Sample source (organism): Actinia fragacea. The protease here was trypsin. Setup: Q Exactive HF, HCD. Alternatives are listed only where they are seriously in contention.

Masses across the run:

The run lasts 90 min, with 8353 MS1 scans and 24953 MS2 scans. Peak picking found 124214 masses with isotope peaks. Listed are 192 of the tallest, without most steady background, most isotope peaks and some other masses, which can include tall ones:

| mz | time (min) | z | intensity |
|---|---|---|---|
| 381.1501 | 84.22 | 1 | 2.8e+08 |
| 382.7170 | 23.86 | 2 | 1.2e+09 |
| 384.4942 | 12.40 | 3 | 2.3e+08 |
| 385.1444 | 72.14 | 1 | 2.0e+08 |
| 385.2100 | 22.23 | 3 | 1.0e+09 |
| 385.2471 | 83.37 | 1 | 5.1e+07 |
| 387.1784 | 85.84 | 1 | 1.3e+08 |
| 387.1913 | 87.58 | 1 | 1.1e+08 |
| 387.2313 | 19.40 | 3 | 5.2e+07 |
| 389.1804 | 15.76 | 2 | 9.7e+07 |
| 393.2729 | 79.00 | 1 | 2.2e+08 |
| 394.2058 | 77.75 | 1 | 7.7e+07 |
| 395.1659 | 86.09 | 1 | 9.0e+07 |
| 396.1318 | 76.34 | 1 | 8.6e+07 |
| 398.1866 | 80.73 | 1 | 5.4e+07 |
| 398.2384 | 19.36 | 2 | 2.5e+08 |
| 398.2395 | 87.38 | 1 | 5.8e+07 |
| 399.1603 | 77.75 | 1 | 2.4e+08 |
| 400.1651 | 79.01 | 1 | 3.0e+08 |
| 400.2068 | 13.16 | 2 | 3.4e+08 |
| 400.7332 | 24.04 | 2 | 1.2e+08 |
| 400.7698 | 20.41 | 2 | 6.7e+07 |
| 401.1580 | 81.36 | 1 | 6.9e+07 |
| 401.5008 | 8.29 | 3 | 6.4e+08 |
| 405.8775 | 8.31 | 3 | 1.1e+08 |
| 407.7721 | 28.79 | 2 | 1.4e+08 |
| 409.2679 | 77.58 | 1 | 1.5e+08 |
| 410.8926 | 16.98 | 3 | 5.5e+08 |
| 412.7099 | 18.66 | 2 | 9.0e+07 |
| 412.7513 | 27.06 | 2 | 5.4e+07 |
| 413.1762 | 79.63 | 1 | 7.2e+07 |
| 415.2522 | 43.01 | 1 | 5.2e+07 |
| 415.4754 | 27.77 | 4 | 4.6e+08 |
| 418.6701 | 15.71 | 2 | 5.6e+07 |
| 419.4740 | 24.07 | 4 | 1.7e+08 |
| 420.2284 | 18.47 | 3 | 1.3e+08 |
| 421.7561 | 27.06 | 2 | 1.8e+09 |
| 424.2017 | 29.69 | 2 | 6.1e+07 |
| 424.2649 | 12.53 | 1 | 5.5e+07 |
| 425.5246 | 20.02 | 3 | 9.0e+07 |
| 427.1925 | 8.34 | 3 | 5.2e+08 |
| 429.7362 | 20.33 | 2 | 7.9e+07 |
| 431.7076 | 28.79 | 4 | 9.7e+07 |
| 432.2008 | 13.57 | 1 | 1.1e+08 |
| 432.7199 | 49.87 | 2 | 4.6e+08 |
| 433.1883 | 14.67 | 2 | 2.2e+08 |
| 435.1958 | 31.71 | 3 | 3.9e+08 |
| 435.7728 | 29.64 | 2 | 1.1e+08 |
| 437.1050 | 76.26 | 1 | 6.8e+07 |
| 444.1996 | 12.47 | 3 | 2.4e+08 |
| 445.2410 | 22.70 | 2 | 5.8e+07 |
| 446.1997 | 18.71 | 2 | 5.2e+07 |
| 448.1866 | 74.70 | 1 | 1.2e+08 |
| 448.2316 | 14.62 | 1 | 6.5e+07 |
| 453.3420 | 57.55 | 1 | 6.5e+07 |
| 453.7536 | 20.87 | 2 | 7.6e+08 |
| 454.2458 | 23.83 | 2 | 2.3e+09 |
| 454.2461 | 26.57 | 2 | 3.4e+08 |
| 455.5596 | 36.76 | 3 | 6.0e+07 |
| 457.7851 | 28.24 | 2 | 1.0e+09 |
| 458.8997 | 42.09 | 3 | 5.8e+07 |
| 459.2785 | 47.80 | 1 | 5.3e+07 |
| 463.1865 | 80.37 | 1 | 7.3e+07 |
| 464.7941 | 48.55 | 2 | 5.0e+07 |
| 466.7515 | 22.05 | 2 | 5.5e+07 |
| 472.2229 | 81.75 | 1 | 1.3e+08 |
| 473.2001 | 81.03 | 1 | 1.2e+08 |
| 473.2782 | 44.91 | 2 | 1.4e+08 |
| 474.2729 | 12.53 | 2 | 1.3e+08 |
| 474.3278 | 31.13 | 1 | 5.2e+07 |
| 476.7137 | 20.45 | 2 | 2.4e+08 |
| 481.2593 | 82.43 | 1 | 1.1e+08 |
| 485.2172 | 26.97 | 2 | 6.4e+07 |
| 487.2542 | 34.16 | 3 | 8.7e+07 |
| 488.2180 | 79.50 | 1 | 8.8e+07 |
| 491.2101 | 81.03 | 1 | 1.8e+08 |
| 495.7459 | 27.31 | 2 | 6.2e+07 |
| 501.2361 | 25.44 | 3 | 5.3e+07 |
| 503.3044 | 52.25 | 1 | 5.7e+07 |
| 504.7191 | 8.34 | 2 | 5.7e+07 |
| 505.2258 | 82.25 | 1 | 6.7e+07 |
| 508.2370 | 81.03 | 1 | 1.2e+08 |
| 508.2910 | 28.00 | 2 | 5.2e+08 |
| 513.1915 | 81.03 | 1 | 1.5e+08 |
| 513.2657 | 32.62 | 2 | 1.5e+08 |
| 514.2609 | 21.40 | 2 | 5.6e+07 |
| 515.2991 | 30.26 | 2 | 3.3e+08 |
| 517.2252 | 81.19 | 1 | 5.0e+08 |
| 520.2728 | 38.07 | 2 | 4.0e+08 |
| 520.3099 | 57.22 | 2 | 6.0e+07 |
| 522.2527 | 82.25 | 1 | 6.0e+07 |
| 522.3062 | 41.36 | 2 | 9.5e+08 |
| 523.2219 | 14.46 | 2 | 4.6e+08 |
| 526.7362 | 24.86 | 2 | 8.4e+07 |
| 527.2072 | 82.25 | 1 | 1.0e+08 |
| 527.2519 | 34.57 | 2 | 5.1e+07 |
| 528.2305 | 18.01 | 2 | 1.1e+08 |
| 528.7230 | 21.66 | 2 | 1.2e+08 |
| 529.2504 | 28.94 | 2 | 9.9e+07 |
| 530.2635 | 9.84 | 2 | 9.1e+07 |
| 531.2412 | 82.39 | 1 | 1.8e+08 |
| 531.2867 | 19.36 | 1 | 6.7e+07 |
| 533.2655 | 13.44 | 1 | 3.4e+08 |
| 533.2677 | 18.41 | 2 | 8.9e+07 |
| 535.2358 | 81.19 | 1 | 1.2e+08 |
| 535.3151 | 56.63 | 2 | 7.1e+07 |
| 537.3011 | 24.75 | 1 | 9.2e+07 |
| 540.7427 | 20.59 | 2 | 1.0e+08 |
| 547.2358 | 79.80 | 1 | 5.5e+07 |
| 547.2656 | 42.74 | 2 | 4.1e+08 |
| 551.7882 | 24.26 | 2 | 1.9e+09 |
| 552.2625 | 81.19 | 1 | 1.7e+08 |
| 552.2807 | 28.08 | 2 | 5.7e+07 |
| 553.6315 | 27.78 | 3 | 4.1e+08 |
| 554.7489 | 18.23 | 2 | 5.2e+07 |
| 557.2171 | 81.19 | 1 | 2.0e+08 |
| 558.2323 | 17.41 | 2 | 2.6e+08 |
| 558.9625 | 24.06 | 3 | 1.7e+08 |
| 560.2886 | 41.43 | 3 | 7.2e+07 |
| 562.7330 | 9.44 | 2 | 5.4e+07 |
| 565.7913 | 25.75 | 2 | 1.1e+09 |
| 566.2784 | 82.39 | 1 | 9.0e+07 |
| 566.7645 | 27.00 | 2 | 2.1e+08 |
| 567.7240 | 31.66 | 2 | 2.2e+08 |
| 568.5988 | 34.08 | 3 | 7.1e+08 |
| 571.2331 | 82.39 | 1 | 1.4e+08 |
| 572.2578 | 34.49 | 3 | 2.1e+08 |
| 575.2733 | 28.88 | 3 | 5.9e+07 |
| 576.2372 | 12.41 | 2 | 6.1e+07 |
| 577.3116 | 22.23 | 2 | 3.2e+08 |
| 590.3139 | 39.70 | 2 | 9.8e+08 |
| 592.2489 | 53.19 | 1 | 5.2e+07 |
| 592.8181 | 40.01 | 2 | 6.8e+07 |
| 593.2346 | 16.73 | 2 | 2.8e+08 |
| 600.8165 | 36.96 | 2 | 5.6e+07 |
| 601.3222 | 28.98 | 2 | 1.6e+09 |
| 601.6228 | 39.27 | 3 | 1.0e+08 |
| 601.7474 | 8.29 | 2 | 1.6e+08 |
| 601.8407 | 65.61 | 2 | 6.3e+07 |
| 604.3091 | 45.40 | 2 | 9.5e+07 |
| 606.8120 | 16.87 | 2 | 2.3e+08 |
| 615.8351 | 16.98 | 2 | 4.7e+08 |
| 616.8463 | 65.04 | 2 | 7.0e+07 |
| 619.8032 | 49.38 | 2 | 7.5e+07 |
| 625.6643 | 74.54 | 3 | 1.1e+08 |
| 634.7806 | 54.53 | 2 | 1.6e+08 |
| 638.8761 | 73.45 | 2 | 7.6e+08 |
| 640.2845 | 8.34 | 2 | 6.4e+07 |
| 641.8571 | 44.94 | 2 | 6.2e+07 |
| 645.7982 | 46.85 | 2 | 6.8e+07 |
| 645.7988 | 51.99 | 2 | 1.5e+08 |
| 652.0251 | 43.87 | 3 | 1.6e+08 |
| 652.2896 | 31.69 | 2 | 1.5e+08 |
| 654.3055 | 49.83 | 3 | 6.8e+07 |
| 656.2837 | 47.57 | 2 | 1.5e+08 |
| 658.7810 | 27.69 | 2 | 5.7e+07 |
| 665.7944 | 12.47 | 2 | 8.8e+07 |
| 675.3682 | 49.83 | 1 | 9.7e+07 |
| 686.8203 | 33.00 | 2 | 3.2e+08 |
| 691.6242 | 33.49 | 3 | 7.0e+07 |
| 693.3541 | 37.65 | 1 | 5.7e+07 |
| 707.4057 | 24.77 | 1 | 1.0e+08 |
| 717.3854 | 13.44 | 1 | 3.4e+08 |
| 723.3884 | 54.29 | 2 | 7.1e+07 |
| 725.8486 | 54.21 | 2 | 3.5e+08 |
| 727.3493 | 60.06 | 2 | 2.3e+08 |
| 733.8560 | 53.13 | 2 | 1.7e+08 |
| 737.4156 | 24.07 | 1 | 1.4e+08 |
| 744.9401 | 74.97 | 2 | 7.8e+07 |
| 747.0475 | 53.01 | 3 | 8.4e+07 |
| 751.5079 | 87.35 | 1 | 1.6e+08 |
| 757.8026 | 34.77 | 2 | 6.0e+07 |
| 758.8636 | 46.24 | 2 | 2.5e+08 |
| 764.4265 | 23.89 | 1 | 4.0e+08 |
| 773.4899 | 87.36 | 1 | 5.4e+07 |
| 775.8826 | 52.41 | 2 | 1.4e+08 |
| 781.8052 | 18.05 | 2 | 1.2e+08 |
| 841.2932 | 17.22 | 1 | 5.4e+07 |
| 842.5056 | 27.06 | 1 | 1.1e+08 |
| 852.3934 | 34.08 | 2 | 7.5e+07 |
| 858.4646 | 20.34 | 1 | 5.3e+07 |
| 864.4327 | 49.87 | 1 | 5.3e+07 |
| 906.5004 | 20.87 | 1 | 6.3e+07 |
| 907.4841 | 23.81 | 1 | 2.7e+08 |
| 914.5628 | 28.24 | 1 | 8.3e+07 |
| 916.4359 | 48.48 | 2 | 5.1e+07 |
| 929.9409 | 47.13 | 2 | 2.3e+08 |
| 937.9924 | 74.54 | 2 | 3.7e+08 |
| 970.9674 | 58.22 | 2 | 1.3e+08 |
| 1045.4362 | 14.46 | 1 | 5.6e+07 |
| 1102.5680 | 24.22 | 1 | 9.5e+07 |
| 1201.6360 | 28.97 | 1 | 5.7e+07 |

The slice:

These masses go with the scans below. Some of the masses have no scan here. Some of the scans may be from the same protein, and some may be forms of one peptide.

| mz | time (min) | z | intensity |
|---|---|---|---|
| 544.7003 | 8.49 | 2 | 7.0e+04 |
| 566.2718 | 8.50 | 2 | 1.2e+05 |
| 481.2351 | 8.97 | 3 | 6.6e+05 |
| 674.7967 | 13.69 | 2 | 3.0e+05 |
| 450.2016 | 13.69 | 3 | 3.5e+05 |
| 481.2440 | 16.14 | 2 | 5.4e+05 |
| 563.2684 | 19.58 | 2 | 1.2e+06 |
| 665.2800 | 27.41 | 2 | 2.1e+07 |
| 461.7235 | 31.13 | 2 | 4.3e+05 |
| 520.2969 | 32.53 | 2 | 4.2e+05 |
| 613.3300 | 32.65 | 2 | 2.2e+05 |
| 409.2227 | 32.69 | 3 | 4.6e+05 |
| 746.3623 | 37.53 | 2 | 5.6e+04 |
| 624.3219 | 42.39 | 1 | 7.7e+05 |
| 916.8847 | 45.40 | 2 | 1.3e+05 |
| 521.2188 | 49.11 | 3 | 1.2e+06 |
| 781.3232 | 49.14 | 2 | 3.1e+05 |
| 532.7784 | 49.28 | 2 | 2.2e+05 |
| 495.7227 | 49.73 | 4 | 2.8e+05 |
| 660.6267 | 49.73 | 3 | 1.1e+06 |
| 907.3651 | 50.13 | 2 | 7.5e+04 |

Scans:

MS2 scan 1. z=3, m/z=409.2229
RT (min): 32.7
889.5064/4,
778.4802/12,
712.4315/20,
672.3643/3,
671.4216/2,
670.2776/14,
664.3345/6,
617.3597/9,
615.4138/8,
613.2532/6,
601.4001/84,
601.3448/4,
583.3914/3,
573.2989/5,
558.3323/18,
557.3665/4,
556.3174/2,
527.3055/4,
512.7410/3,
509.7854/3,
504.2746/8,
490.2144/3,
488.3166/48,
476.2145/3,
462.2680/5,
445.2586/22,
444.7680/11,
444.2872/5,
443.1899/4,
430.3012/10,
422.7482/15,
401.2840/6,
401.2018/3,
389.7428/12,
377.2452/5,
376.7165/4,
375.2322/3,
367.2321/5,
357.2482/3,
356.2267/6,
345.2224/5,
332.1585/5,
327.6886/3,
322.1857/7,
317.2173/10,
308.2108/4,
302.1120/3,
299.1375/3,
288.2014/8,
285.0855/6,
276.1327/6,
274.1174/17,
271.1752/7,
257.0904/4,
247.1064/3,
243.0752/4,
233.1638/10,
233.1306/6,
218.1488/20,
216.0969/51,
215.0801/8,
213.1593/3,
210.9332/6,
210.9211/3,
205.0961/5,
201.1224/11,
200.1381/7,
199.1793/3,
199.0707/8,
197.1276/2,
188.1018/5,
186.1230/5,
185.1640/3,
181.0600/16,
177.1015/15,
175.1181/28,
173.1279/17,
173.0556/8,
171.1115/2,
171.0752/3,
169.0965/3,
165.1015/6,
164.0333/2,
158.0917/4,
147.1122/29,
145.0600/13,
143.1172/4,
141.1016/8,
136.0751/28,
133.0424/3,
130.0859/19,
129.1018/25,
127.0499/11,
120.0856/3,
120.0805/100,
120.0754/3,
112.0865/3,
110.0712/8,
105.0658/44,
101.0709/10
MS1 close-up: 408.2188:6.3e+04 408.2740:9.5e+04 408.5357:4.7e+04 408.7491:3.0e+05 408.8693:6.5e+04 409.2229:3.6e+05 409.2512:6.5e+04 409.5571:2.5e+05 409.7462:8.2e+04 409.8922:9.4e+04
Rank 1: DGFQYK[+57.0215]LVAK
Confidence: fairly confident
Also possible: none
From: Uncharacterized protein LOC116289070 (LOC116289070, A0A6P8H8J2, Actinia tenebrosa)
Annotation: {"101.0709": "immonium Q", "120.0805": "immonium F", "129.1018": "y1-H2O", "130.0859": "y1-NH3", "136.0751": "immonium Y", "145.0600": "a2", "147.1122": "y1", "173.0556": "b2", "200.1381": "y2-H2O", "201.1224": "y2-NH3", "218.1488": "y2", "302.1120": "b3-H2O", "308.2108": "y5 2+", "317.2173": "y3", "389.7428": "y6 2+", "430.3012": "y4", "445.2586": "y7-NH3 2+", "462.2680": "internal YK[+57.0215]L", "527.3055": "y8 2+", "615.4138": "y5", "778.4802": "y6", "889.5064": "y7-NH3"}

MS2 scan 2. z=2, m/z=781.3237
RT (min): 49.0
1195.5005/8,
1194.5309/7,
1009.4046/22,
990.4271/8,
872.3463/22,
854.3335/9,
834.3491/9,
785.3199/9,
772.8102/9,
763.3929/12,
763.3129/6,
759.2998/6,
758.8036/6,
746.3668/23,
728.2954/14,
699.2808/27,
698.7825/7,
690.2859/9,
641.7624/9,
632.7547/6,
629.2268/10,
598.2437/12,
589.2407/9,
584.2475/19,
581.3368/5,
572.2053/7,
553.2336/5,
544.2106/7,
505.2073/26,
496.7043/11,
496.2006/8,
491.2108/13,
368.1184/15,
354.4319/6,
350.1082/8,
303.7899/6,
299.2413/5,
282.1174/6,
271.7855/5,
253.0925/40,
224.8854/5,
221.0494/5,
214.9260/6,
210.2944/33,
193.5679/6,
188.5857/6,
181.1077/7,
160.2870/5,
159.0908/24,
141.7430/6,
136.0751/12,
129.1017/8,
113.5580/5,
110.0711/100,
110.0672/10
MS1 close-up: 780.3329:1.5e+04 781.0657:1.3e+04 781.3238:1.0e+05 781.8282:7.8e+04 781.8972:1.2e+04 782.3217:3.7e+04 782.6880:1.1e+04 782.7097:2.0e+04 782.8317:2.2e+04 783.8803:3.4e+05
Rank 1: HDDGFGVGSHWSNF
Confidence: confident
Also possible: none
From: Uncharacterized protein LOC116289070 (LOC116289070, A0A6P8H8J2, Actinia tenebrosa)
Annotation: {"110.0711": "immonium H", "159.0908": "immonium W", "253.0925": "b2", "282.1174": "internal GSH", "350.1082": "b3-H2O", "368.1184": "b3", "496.2006": "b10-H2O 2+", "505.2073": "b10 2+", "544.2106": "a5", "553.2336": "y4", "572.2053": "b5", "589.2407": "b11-H2O 2+", "598.2437": "b11 2+", "629.2268": "b6", "632.7547": "b12-H2O 2+", "641.7624": "b12 2+", "690.2859": "y5", "698.7825": "b13 2+", "728.2954": "b7", "772.8102": "p-NH3 2+", "785.3199": "b8", "834.3491": "y7", "854.3335": "b9-H2O", "872.3463": "b9", "990.4271": "y9", "1009.4046": "b10", "1194.5309": "y11"}

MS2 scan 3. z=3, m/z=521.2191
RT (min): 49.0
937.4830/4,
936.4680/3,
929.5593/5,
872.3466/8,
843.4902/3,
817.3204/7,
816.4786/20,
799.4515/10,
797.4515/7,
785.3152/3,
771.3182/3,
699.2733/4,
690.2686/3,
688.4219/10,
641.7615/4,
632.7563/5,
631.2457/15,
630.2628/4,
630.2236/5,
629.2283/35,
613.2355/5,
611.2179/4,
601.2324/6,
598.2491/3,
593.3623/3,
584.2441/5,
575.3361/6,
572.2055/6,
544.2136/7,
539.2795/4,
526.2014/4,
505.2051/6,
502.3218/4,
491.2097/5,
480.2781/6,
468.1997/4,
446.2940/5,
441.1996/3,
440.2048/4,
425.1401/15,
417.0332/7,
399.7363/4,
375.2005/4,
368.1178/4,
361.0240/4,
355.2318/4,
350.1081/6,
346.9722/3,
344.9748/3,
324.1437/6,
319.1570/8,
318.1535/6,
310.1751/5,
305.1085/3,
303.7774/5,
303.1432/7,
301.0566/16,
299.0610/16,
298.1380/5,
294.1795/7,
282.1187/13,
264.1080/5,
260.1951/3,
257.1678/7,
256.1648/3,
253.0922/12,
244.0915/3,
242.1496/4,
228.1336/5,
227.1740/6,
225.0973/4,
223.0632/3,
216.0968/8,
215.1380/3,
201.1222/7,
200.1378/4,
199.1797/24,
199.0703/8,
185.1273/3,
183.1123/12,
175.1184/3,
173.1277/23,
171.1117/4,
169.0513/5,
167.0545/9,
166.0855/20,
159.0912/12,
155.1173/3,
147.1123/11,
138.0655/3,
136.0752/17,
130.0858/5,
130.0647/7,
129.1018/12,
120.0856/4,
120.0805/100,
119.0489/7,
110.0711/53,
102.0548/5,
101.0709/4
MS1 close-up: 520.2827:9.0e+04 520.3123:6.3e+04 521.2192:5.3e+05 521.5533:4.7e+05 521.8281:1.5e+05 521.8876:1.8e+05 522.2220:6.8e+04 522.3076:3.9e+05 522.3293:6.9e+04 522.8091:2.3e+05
Same neutral mass as scan 2, at another charge and at about the same time. Shared peaks include scan 2's b3, b5, b6, b8, b9, b10 2+, b11 2+ and b12 2+.
Rank 1: HDDGFGVGSHWSNF
Confidence: confident
Also possible: none
From: Uncharacterized protein LOC116289070 (LOC116289070, A0A6P8H8J2, Actinia tenebrosa)
Annotation: {"110.0711": "immonium H", "120.0805": "immonium F", "159.0912": "immonium W", "166.0855": "y1", "225.0973": "a2", "253.0922": "b2", "264.1080": "internal GSH-H2O", "282.1187": "internal GSH", "350.1081": "b3-H2O", "368.1178": "b3", "425.1401": "b4", "468.1997": "internal GSHW", "505.2051": "b10 2+", "544.2136": "a5", "572.2055": "b5", "598.2491": "b11 2+", "601.2324": "a6", "611.2179": "b6-H2O", "629.2283": "b6", "632.7563": "b12-H2O 2+", "641.7615": "b12 2+", "690.2686": "b13-NH3 2+", "785.3152": "b8", "817.3204": "y7-NH3", "872.3466": "b9"}

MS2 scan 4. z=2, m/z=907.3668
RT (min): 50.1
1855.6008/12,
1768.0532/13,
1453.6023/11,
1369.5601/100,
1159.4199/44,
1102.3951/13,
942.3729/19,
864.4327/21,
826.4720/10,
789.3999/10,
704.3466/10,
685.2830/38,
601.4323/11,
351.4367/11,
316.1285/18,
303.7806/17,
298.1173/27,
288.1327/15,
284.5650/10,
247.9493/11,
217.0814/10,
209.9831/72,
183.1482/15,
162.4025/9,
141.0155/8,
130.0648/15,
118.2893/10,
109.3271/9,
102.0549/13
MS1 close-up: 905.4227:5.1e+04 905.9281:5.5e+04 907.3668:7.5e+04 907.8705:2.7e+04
Rank 1: EWEPLGC[+57.0215]YEDSSDRA
Confidence: fairly confident
Also possible: none
From: Uncharacterized protein LOC116289070 (LOC116289070, A0A6P8H8J2, Actinia tenebrosa)
Annotation: {"102.0549": "a1", "288.1327": "a2", "298.1173": "b2-H2O", "316.1285": "b2", "685.2830": "y12 2+", "942.3729": "y8", "1102.3951": "y9", "1159.4199": "y10", "1369.5601": "y12"}

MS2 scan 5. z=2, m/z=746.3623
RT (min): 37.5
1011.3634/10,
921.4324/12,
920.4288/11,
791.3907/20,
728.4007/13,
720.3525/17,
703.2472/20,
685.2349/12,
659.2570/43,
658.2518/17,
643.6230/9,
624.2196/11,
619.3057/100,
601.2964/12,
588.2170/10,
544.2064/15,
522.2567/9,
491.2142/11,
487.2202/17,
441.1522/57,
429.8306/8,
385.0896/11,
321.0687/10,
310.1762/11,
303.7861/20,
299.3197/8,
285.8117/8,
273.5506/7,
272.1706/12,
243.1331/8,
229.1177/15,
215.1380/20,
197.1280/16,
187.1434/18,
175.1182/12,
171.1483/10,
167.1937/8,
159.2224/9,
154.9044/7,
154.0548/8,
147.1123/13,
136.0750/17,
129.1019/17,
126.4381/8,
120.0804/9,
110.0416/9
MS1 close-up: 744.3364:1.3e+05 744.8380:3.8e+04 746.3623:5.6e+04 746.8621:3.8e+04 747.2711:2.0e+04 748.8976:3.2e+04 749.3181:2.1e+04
Rank 1: LTEDLEATPPDYK
Confidence: confident
Also possible: none
From: T-complex protein 11-like protein 1 (LOC116304231, A0A6P8IUB7, Actinia tenebrosa)
Annotation: {"129.1019": "y1-H2O", "136.0750": "immonium Y", "147.1123": "y1", "187.1434": "a2", "197.1280": "b2-H2O", "215.1380": "b2", "310.1762": "y2", "522.2567": "y4", "601.2964": "y5-H2O", "619.3057": "y5", "720.3525": "y6", "791.3907": "y7", "920.4288": "y8", "921.4324": "y8 isotope"}

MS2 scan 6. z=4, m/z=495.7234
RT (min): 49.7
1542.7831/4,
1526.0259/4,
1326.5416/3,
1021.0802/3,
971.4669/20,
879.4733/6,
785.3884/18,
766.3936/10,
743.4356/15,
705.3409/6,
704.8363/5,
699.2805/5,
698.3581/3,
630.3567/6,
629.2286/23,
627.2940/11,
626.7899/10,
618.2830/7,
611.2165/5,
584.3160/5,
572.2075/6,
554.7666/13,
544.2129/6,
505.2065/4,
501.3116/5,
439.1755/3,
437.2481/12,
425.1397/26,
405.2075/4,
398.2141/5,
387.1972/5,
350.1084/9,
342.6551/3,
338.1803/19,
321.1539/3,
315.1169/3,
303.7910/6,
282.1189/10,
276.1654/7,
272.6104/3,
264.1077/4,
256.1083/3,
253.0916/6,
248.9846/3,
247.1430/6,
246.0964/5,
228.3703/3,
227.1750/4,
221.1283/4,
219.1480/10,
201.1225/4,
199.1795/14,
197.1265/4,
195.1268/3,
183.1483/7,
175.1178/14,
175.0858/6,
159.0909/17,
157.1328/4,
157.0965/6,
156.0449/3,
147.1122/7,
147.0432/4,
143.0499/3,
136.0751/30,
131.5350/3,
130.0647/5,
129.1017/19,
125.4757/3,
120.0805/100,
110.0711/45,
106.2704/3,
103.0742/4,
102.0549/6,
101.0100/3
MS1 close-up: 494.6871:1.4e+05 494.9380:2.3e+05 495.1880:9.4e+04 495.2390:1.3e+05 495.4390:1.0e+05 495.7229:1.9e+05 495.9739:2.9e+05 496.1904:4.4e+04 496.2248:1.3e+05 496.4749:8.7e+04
Relative to scan 3, the neutral mass is about 418.23 Da heavier. The peaks in common include that scan's b2, b4, b5, b6 and b10 2+. Moved by the same mass: scan 3's y1 to 584.3160 (y4 here).
Rank 1: HDDGFGVGSHWSNFVYR
Confidence: confident
Also possible: none
From: Uncharacterized protein LOC116289070 (LOC116289070, A0A6P8H8J2, Actinia tenebrosa)
Annotation: {"110.0711": "immonium H", "120.0805": "immonium F", "129.1017": "internal GV-CO", "136.0751": "immonium Y", "157.0965": "internal GV", "159.0909": "immonium W", "175.1178": "y1", "219.1480": "internal FV-CO", "247.1430": "internal FV", "253.0916": "b2", "264.1077": "internal GSH-H2O", "282.1189": "internal GSH", "315.1169": "b6 2+", "321.1539": "y2-NH3", "338.1803": "y2", "350.1084": "b3-H2O", "425.1397": "b4", "437.2481": "y3", "505.2065": "b10 2+", "544.2129": "a5", "554.7666": "y8 2+", "572.2075": "b5", "584.3160": "y4", "611.2165": "b6-H2O", "618.2830": "y10-NH3 2+", "626.7899": "y10 2+", "627.2940": "y10 2+ isotope", "629.2286": "b6", "698.3581": "y5", "704.8363": "y12 2+", "705.3409": "y12 2+ isotope", "785.3884": "y6", "971.4669": "y7"}

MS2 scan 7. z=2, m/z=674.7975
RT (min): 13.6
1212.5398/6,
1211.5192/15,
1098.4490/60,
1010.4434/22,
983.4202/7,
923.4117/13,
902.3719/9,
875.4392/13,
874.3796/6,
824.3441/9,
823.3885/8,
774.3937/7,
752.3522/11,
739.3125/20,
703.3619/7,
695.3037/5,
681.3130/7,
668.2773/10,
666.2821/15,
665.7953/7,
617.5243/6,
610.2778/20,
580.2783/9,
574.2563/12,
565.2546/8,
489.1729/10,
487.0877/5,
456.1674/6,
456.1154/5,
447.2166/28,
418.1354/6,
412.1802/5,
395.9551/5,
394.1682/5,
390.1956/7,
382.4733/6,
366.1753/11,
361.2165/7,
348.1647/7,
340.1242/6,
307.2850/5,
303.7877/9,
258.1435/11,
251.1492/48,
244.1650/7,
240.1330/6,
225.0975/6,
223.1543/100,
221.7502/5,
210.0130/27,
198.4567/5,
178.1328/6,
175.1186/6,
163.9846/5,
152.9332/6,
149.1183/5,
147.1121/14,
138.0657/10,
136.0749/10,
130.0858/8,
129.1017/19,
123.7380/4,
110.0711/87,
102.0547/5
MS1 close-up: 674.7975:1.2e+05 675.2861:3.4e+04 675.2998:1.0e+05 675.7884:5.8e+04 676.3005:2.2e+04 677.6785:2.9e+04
Rank 1: HIDC[+57.0215]AAAYGNEK
Confidence: confident
Also possible: none
From: alcohol dehydrogenase (NADP(+)) (LOC116290956, A0A6P8HG52, Actinia tenebrosa)
Annotation: {"102.0547": "immonium E", "110.0711": "immonium H", "129.1017": "y1-H2O", "130.0858": "y1-NH3", "136.0749": "immonium Y", "147.1121": "y1", "223.1543": "a2", "251.1492": "b2", "258.1435": "y2-H2O", "348.1647": "b3-H2O", "366.1753": "b3", "390.1956": "y3", "418.1354": "internal DC[+57.0215]AA", "447.2166": "y4", "610.2778": "y5", "665.7953": "p-H2O 2+", "666.2821": "p-NH3 2+", "668.2773": "b6", "681.3130": "y6", "739.3125": "b7", "752.3522": "y7", "823.3885": "y8", "874.3796": "a8", "902.3719": "b8", "983.4202": "y9", "1098.4490": "y10", "1211.5192": "y11"}

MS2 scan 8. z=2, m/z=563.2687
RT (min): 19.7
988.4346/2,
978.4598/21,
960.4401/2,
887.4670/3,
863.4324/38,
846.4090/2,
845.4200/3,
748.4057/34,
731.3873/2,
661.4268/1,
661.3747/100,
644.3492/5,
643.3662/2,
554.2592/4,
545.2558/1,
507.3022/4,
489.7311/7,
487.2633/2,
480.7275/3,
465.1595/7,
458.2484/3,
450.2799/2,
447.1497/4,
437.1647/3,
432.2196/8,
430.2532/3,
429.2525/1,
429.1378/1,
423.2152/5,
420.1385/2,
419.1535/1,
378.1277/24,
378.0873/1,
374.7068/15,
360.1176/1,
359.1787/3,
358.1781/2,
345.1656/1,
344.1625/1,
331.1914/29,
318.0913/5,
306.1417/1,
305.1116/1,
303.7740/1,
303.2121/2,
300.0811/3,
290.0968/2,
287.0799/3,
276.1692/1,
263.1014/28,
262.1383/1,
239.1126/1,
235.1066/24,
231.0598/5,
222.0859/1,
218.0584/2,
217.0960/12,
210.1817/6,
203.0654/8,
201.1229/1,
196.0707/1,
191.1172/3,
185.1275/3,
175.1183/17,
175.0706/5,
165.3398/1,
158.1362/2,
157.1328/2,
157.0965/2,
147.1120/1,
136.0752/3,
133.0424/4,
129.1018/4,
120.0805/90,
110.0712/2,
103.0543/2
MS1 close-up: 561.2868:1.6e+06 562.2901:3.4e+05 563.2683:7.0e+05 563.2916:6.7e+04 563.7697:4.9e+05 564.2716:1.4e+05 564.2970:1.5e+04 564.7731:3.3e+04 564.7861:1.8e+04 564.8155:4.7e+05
Rank 1: FDDSPGGFKR
Confidence: confident
Also possible: none
From: Uncharacterized protein LOC116289070 (LOC116289070, A0A6P8H8J2, Actinia tenebrosa)
Annotation: {"120.0805": "immonium F", "175.0706": "internal DS-CO", "175.1183": "y1", "203.0654": "internal DS", "231.0598": "internal DD", "235.1066": "a2", "263.1014": "b2", "276.1692": "internal FK", "300.0811": "internal DDS-H2O", "303.2121": "y2", "318.0913": "internal DDS", "331.1914": "y6 2+", "360.1176": "b3-H2O", "374.7068": "y7 2+", "378.1277": "b3", "423.2152": "y8-H2O 2+", "432.2196": "y8 2+", "437.1647": "a4", "447.1497": "b4-H2O", "450.2799": "y3", "465.1595": "b4", "480.7275": "y9-H2O 2+", "487.2633": "internal PGGFK", "489.7311": "y9 2+", "507.3022": "y4", "554.2592": "p-H2O 2+", "644.3492": "y6-NH3", "661.3747": "y6", "748.4057": "y7", "845.4200": "y8-H2O", "846.4090": "y8-NH3", "863.4324": "y8", "960.4401": "y9-H2O", "978.4598": "y9"}

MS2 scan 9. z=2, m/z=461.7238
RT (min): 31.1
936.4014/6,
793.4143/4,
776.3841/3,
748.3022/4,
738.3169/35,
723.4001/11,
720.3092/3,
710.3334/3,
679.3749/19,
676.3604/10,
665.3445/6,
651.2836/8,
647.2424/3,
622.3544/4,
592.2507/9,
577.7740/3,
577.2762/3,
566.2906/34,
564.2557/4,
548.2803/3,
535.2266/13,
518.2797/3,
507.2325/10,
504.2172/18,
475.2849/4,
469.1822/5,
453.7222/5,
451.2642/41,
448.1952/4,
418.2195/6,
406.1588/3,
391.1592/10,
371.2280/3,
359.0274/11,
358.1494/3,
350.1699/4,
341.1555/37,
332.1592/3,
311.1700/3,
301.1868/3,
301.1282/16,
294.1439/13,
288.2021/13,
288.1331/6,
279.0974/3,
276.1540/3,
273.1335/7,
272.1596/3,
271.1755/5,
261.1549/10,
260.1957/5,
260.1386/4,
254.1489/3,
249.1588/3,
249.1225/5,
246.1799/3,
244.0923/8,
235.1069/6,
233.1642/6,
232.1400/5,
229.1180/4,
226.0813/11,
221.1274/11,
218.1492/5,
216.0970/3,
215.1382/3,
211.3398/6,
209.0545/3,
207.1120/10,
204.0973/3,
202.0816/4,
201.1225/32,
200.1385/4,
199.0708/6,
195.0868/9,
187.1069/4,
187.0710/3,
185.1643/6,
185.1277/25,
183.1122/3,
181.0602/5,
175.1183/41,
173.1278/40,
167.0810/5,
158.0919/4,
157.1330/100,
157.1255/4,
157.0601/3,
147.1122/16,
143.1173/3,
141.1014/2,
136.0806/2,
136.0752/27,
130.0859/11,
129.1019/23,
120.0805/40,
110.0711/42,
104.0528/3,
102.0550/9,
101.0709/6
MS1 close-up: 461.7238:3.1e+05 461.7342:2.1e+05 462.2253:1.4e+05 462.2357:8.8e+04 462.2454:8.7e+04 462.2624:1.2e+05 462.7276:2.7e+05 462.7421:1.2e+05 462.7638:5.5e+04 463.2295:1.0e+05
Rank 1: ALSFYHGQ
Confidence: confident
Also possible: none
From: Uncharacterized protein LOC116289070 (LOC116289070, A0A6P8H8J2, Actinia tenebrosa)
Annotation: {"101.0709": "immonium Q", "110.0711": "immonium H", "120.0805": "immonium F", "136.0752": "immonium Y", "157.1330": "a2", "185.1277": "b2", "187.0710": "y2-NH3", "204.0973": "y2", "254.1489": "b3-H2O", "272.1596": "b3", "341.1555": "y3", "358.1494": "internal YHG", "448.1952": "internal FYH", "504.2172": "y4", "535.2266": "internal SFYH", "651.2836": "y5", "720.3092": "y6-H2O", "738.3169": "y6"}

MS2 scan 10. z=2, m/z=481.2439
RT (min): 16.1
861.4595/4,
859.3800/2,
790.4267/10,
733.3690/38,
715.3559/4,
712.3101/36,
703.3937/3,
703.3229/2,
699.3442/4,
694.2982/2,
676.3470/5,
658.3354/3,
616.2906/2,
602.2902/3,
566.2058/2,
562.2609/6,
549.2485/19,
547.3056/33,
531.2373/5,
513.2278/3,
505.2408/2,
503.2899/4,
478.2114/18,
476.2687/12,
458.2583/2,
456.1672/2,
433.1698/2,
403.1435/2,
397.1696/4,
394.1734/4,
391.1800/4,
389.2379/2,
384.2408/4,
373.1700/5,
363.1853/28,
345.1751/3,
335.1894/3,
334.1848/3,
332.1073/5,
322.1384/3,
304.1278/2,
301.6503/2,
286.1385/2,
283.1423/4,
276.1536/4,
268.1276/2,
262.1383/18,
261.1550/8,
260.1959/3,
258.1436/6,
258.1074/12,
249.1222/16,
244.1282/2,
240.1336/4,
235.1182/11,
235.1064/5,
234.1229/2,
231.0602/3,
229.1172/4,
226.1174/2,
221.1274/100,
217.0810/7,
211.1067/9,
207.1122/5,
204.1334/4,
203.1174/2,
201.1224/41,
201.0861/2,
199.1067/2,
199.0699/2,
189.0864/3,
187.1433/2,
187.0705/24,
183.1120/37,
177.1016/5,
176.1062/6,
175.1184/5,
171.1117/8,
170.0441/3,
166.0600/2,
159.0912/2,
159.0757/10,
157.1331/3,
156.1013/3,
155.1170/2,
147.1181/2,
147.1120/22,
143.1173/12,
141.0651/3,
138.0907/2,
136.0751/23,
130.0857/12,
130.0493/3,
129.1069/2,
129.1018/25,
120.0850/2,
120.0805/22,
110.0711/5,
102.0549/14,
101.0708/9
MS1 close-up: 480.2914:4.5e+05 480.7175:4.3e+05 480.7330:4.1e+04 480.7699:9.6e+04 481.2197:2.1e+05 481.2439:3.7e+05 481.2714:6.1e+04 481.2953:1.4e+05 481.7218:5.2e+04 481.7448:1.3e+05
Rank 1: EVGEALSEK
Confidence: confident
Also possible: none
From: alcohol dehydrogenase (NADP(+)) (LOC116290956, A0A6P8HG52, Actinia tenebrosa)
Annotation: {"102.0549": "a1", "129.1018": "y1-H2O", "130.0857": "y1-NH3", "147.1120": "y1", "201.1224": "a2", "211.1067": "b2-H2O", "229.1172": "b2", "258.1074": "internal GEA", "258.1436": "a3", "268.1276": "b3-H2O", "276.1536": "y2", "286.1385": "b3", "345.1751": "y3-H2O", "363.1853": "y3", "397.1696": "b4-H2O", "458.2583": "y4-H2O", "476.2687": "y4", "547.3056": "y5", "658.3354": "y6-H2O", "676.3470": "y6", "715.3559": "y7-H2O", "733.3690": "y7"}

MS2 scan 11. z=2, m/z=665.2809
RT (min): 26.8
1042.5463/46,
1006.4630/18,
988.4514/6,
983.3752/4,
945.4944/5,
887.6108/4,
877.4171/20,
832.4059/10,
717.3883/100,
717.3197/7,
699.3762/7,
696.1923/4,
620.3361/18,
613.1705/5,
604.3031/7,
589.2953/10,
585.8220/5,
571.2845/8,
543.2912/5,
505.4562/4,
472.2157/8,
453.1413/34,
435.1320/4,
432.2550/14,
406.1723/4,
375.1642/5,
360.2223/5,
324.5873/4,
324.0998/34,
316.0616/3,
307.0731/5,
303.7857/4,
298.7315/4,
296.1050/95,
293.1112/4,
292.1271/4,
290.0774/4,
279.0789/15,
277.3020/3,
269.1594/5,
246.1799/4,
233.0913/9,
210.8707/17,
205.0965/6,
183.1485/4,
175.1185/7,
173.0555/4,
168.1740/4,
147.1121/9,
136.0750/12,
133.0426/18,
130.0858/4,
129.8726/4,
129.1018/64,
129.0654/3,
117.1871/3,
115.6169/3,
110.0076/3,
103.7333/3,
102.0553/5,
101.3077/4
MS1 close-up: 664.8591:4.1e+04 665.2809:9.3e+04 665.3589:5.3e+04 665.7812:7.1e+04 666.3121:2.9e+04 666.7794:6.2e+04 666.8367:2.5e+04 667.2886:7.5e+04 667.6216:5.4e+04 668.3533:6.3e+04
Rank 1: C[+57.0215]YEC[+57.0215]PPYNVK
Confidence: confident
Also possible: none
From: Uncharacterized protein LOC116289070 (LOC116289070, A0A6P8H8J2, Actinia tenebrosa)
Annotation: {"102.0553": "immonium E", "129.1018": "y1-H2O", "130.0858": "y1-NH3", "133.0426": "a1", "136.0750": "immonium Y", "147.1121": "y1", "246.1799": "y2", "290.0774": "internal EC[+57.0215]", "293.1112": "internal YE", "296.1050": "a2", "324.0998": "b2", "360.2223": "y3", "375.1642": "internal PYN", "435.1320": "b3-H2O", "453.1413": "b3", "472.2157": "internal PPYN", "571.2845": "internal PPYNV", "613.1705": "b4", "620.3361": "y5", "717.3883": "y6", "877.4171": "y7", "988.4514": "y8-H2O", "1006.4630": "y8"}

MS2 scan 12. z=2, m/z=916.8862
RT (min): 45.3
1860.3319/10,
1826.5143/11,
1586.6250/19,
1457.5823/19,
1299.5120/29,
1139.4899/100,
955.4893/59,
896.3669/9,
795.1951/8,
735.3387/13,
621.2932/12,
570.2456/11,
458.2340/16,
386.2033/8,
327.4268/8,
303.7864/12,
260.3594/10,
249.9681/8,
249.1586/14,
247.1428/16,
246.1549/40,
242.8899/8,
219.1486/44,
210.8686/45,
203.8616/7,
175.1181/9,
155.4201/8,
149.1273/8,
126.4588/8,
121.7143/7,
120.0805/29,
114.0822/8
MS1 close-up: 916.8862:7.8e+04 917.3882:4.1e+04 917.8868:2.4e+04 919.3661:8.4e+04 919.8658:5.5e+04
Rank 1: FVEGTC[+57.0215]PFC[+57.0215]NYPDAR
Confidence: confident
Also possible: none
From: Methionine--tRNA ligase, cytoplasmic (LOC116307821, A0A6P8J327, Actinia tenebrosa)
Annotation: {"120.0805": "immonium F", "175.1181": "y1", "219.1486": "a2", "246.1549": "y2", "247.1428": "b2", "458.2340": "y4", "570.2456": "y9 2+", "621.2932": "y5", "735.3387": "y6", "1139.4899": "y9", "1299.5120": "y10", "1457.5823": "y12", "1586.6250": "y13"}

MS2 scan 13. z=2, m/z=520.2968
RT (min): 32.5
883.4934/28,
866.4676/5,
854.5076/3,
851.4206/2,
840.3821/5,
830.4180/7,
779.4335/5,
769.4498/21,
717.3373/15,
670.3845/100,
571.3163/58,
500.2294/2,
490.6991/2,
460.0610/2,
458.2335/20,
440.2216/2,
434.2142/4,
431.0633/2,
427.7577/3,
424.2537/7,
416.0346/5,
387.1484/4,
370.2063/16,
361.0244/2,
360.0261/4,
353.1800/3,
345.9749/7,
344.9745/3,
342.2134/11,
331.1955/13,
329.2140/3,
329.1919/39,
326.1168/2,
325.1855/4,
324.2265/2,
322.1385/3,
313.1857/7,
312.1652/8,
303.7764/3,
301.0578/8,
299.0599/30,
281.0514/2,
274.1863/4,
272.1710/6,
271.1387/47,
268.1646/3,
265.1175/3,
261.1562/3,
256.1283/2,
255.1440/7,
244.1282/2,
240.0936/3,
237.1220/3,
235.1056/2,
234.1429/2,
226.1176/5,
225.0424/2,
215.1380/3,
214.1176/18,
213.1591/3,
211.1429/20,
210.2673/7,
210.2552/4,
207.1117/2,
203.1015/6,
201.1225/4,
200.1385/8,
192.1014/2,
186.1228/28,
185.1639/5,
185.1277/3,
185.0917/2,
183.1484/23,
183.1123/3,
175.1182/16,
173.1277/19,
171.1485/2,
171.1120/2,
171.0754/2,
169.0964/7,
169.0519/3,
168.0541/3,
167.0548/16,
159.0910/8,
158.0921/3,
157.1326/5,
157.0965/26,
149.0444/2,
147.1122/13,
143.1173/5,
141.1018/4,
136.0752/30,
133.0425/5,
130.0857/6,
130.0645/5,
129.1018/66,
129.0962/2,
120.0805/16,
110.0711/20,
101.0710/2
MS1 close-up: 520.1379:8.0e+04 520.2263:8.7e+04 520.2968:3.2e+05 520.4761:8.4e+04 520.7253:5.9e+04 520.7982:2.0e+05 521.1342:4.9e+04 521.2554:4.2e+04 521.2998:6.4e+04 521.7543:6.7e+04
Rank 1: GVNVVIEGPR
Confidence: confident
Also possible: none
From: S-methyl-5'-thioadenosine phosphorylase (LOC116299159, A0A6P8I522, Actinia tenebrosa)
Annotation: {"129.1018": "a2", "157.0965": "b2", "158.0921": "y1-NH3", "175.1182": "y1", "185.1639": "internal VI-CO", "186.1228": "internal VN-CO", "213.1591": "internal VI", "214.1176": "internal VN", "255.1440": "y2-NH3", "271.1387": "b3", "272.1710": "y2", "312.1652": "y3-NH3", "313.1857": "internal VNV", "329.1919": "y3", "342.2134": "a4", "353.1800": "b4-NH3", "370.2063": "b4", "440.2216": "y4-H2O", "458.2335": "y4", "571.3163": "y5", "670.3845": "y6", "769.4498": "y7", "866.4676": "y8-NH3", "883.4934": "y8"}

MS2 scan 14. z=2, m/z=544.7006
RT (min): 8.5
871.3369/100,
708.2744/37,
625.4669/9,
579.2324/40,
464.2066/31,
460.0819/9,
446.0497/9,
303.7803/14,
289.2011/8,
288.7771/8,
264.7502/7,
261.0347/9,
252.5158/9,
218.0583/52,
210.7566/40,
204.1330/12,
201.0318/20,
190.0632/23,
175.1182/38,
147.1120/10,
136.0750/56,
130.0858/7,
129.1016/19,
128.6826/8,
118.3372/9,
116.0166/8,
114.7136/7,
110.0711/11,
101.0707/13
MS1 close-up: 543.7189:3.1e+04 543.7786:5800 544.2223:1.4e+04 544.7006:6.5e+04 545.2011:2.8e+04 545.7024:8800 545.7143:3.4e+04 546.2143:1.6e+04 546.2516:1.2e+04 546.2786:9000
Rank 1: GC[+57.0215]YEDSSDR
Confidence: confident
Also possible: none
From: Uncharacterized protein LOC116289070 (LOC116289070, A0A6P8H8J2, Actinia tenebrosa)
Annotation: {"136.0750": "immonium Y", "175.1182": "y1", "190.0632": "a2", "218.0583": "b2", "464.2066": "y4", "579.2324": "y5", "708.2744": "y6", "871.3369": "y7"}

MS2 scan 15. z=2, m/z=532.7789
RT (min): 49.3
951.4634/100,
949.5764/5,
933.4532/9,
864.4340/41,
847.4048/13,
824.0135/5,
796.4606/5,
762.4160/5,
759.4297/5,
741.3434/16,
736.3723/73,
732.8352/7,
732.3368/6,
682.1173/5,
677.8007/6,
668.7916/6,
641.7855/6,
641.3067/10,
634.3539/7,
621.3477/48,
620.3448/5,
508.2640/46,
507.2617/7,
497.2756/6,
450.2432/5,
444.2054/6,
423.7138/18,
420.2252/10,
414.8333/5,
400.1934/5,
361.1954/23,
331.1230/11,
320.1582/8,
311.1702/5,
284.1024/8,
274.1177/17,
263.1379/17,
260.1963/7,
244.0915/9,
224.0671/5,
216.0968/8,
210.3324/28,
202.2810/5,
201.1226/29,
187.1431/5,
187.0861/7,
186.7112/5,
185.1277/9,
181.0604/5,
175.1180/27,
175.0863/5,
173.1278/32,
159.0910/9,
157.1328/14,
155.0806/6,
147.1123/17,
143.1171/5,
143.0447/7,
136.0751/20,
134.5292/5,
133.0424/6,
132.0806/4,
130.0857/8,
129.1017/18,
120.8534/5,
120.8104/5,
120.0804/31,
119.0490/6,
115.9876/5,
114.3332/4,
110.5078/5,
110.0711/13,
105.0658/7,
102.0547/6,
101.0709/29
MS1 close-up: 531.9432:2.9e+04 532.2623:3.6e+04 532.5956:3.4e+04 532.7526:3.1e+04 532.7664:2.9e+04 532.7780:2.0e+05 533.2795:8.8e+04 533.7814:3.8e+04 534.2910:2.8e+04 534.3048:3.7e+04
Rank 1: ISQDIFWR
Confidence: confident
Also possible: none
From: Methionine--tRNA ligase, cytoplasmic (LOC116307821, A0A6P8J327, Actinia tenebrosa)
Annotation: {"101.0709": "immonium Q", "120.0804": "immonium F", "159.0910": "immonium W", "173.1278": "a2", "175.1180": "y1", "201.1226": "b2", "216.0968": "internal SQ", "244.0915": "internal QD", "311.1702": "b3-H2O", "331.1230": "internal SQD", "361.1954": "y2", "423.7138": "y6-H2O 2+", "444.2054": "b4", "508.2640": "y3", "621.3477": "y4", "736.3723": "y5", "847.4048": "y6-NH3", "864.4340": "y6", "933.4532": "y7-H2O", "951.4634": "y7"}

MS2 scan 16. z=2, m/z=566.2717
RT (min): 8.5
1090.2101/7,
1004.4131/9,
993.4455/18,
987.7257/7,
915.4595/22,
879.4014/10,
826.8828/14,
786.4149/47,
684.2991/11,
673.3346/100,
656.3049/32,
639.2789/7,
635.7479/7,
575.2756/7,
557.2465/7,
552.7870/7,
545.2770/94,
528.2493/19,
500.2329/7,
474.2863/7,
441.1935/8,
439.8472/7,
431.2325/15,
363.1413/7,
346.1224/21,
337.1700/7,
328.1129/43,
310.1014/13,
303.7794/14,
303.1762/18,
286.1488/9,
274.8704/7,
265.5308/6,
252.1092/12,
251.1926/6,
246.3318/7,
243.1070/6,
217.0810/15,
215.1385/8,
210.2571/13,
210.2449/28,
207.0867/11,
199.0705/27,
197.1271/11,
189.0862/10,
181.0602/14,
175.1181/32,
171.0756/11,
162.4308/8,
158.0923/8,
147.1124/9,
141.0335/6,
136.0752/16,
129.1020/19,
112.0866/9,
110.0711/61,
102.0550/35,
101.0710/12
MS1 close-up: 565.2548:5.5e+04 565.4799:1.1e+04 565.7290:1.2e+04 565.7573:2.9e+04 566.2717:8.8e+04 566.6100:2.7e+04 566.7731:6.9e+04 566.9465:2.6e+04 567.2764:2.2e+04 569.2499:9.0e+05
Rank 1: ESEIQNQQR
Confidence: confident
Also possible: none
From: Guanine nucleotide-binding protein subunit gamma (LOC116308490, A0A6P8JEE8, Actinia tenebrosa)
Annotation: {"101.0710": "immonium Q", "102.0550": "a1", "112.0866": "immonium R-NH3", "158.0923": "y1-NH3", "175.1181": "y1", "189.0862": "a2", "199.0705": "b2-H2O", "217.0810": "b2", "243.1070": "internal QN", "286.1488": "y2-NH3", "303.1762": "y2", "328.1129": "b3-H2O", "337.1700": "y5 2+", "346.1224": "b3", "431.2325": "y3", "441.1935": "b4-H2O", "528.2493": "y4-NH3", "545.2770": "y4", "656.3049": "y5-NH3", "673.3346": "y5", "786.4149": "y6", "915.4595": "y7"}

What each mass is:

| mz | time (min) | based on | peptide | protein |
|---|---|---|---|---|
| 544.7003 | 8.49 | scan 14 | GC[+57.0215]YEDSSDR | Uncharacterized protein LOC116289070 (A0A6P8H8J2) |
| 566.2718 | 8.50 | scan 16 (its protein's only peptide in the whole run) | ESEIQNQQR | Guanine nucleotide-binding protein subunit gamma (A0A6P8JEE8) (rests on one peptide) |
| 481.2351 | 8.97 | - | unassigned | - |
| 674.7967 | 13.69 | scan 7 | HIDC[+57.0215]AAAYGNEK | alcohol dehydrogenase (NADP(+)) (A0A6P8HG52) |
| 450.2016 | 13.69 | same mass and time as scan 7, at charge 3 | HIDC[+57.0215]AAAYGNEK | alcohol dehydrogenase (NADP(+)) (A0A6P8HG52) |
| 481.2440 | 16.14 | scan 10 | EVGEALSEK | alcohol dehydrogenase (NADP(+)) (A0A6P8HG52) |
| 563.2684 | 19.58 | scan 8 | FDDSPGGFKR | Uncharacterized protein LOC116289070 (A0A6P8H8J2) |
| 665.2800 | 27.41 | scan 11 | C[+57.0215]YEC[+57.0215]PPYNVK | Uncharacterized protein LOC116289070 (A0A6P8H8J2) |
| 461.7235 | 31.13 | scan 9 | ALSFYHGQ | Uncharacterized protein LOC116289070 (A0A6P8H8J2) |
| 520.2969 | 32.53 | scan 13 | GVNVVIEGPR | S-methyl-5'-thioadenosine phosphorylase (A0A6P8I522) |
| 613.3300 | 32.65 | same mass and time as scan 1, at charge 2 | DGFQYK[+57.0215]LVAK | Uncharacterized protein LOC116289070 (A0A6P8H8J2) |
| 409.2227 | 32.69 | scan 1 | DGFQYK[+57.0215]LVAK | Uncharacterized protein LOC116289070 (A0A6P8H8J2) |
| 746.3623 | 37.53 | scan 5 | LTEDLEATPPDYK | T-complex protein 11-like protein 1 (A0A6P8IUB7) |
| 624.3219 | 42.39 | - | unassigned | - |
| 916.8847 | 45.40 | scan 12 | FVEGTC[+57.0215]PFC[+57.0215]NYPDAR | Methionine--tRNA ligase, cytoplasmic (A0A6P8J327) |
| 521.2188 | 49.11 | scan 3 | HDDGFGVGSHWSNF | Uncharacterized protein LOC116289070 (A0A6P8H8J2) |
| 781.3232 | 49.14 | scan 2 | HDDGFGVGSHWSNF | Uncharacterized protein LOC116289070 (A0A6P8H8J2) |
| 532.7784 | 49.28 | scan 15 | ISQDIFWR | Methionine--tRNA ligase, cytoplasmic (A0A6P8J327) |
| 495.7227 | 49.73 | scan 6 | HDDGFGVGSHWSNFVYR | Uncharacterized protein LOC116289070 (A0A6P8H8J2) |
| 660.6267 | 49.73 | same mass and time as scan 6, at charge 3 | HDDGFGVGSHWSNFVYR | Uncharacterized protein LOC116289070 (A0A6P8H8J2) |
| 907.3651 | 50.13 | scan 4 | EWEPLGC[+57.0215]YEDSSDRA | Uncharacterized protein LOC116289070 (A0A6P8H8J2) |

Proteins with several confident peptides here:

- Scans 1, 2, 3, 4, 6, 8, 9, 11 and 14: 8 peptides of Uncharacterized protein LOC116289070 (LOC116289070, A0A6P8H8J2, Actinia tenebrosa). These scans cover residues 125-146, 149-158, 207-223, 233-242 and 246-255 of its 265 residues.
- Scans 7 and 10: 2 peptides of alcohol dehydrogenase (NADP(+)) (LOC116290956, A0A6P8HG52, Actinia tenebrosa). These scans cover residues 40-60 of its 319 residues.
- Scans 12 and 15: 2 peptides of Methionine--tRNA ligase, cytoplasmic (LOC116307821, A0A6P8J327, Actinia tenebrosa). These scans cover residues 412-419 and 447-461 of its 890 residues.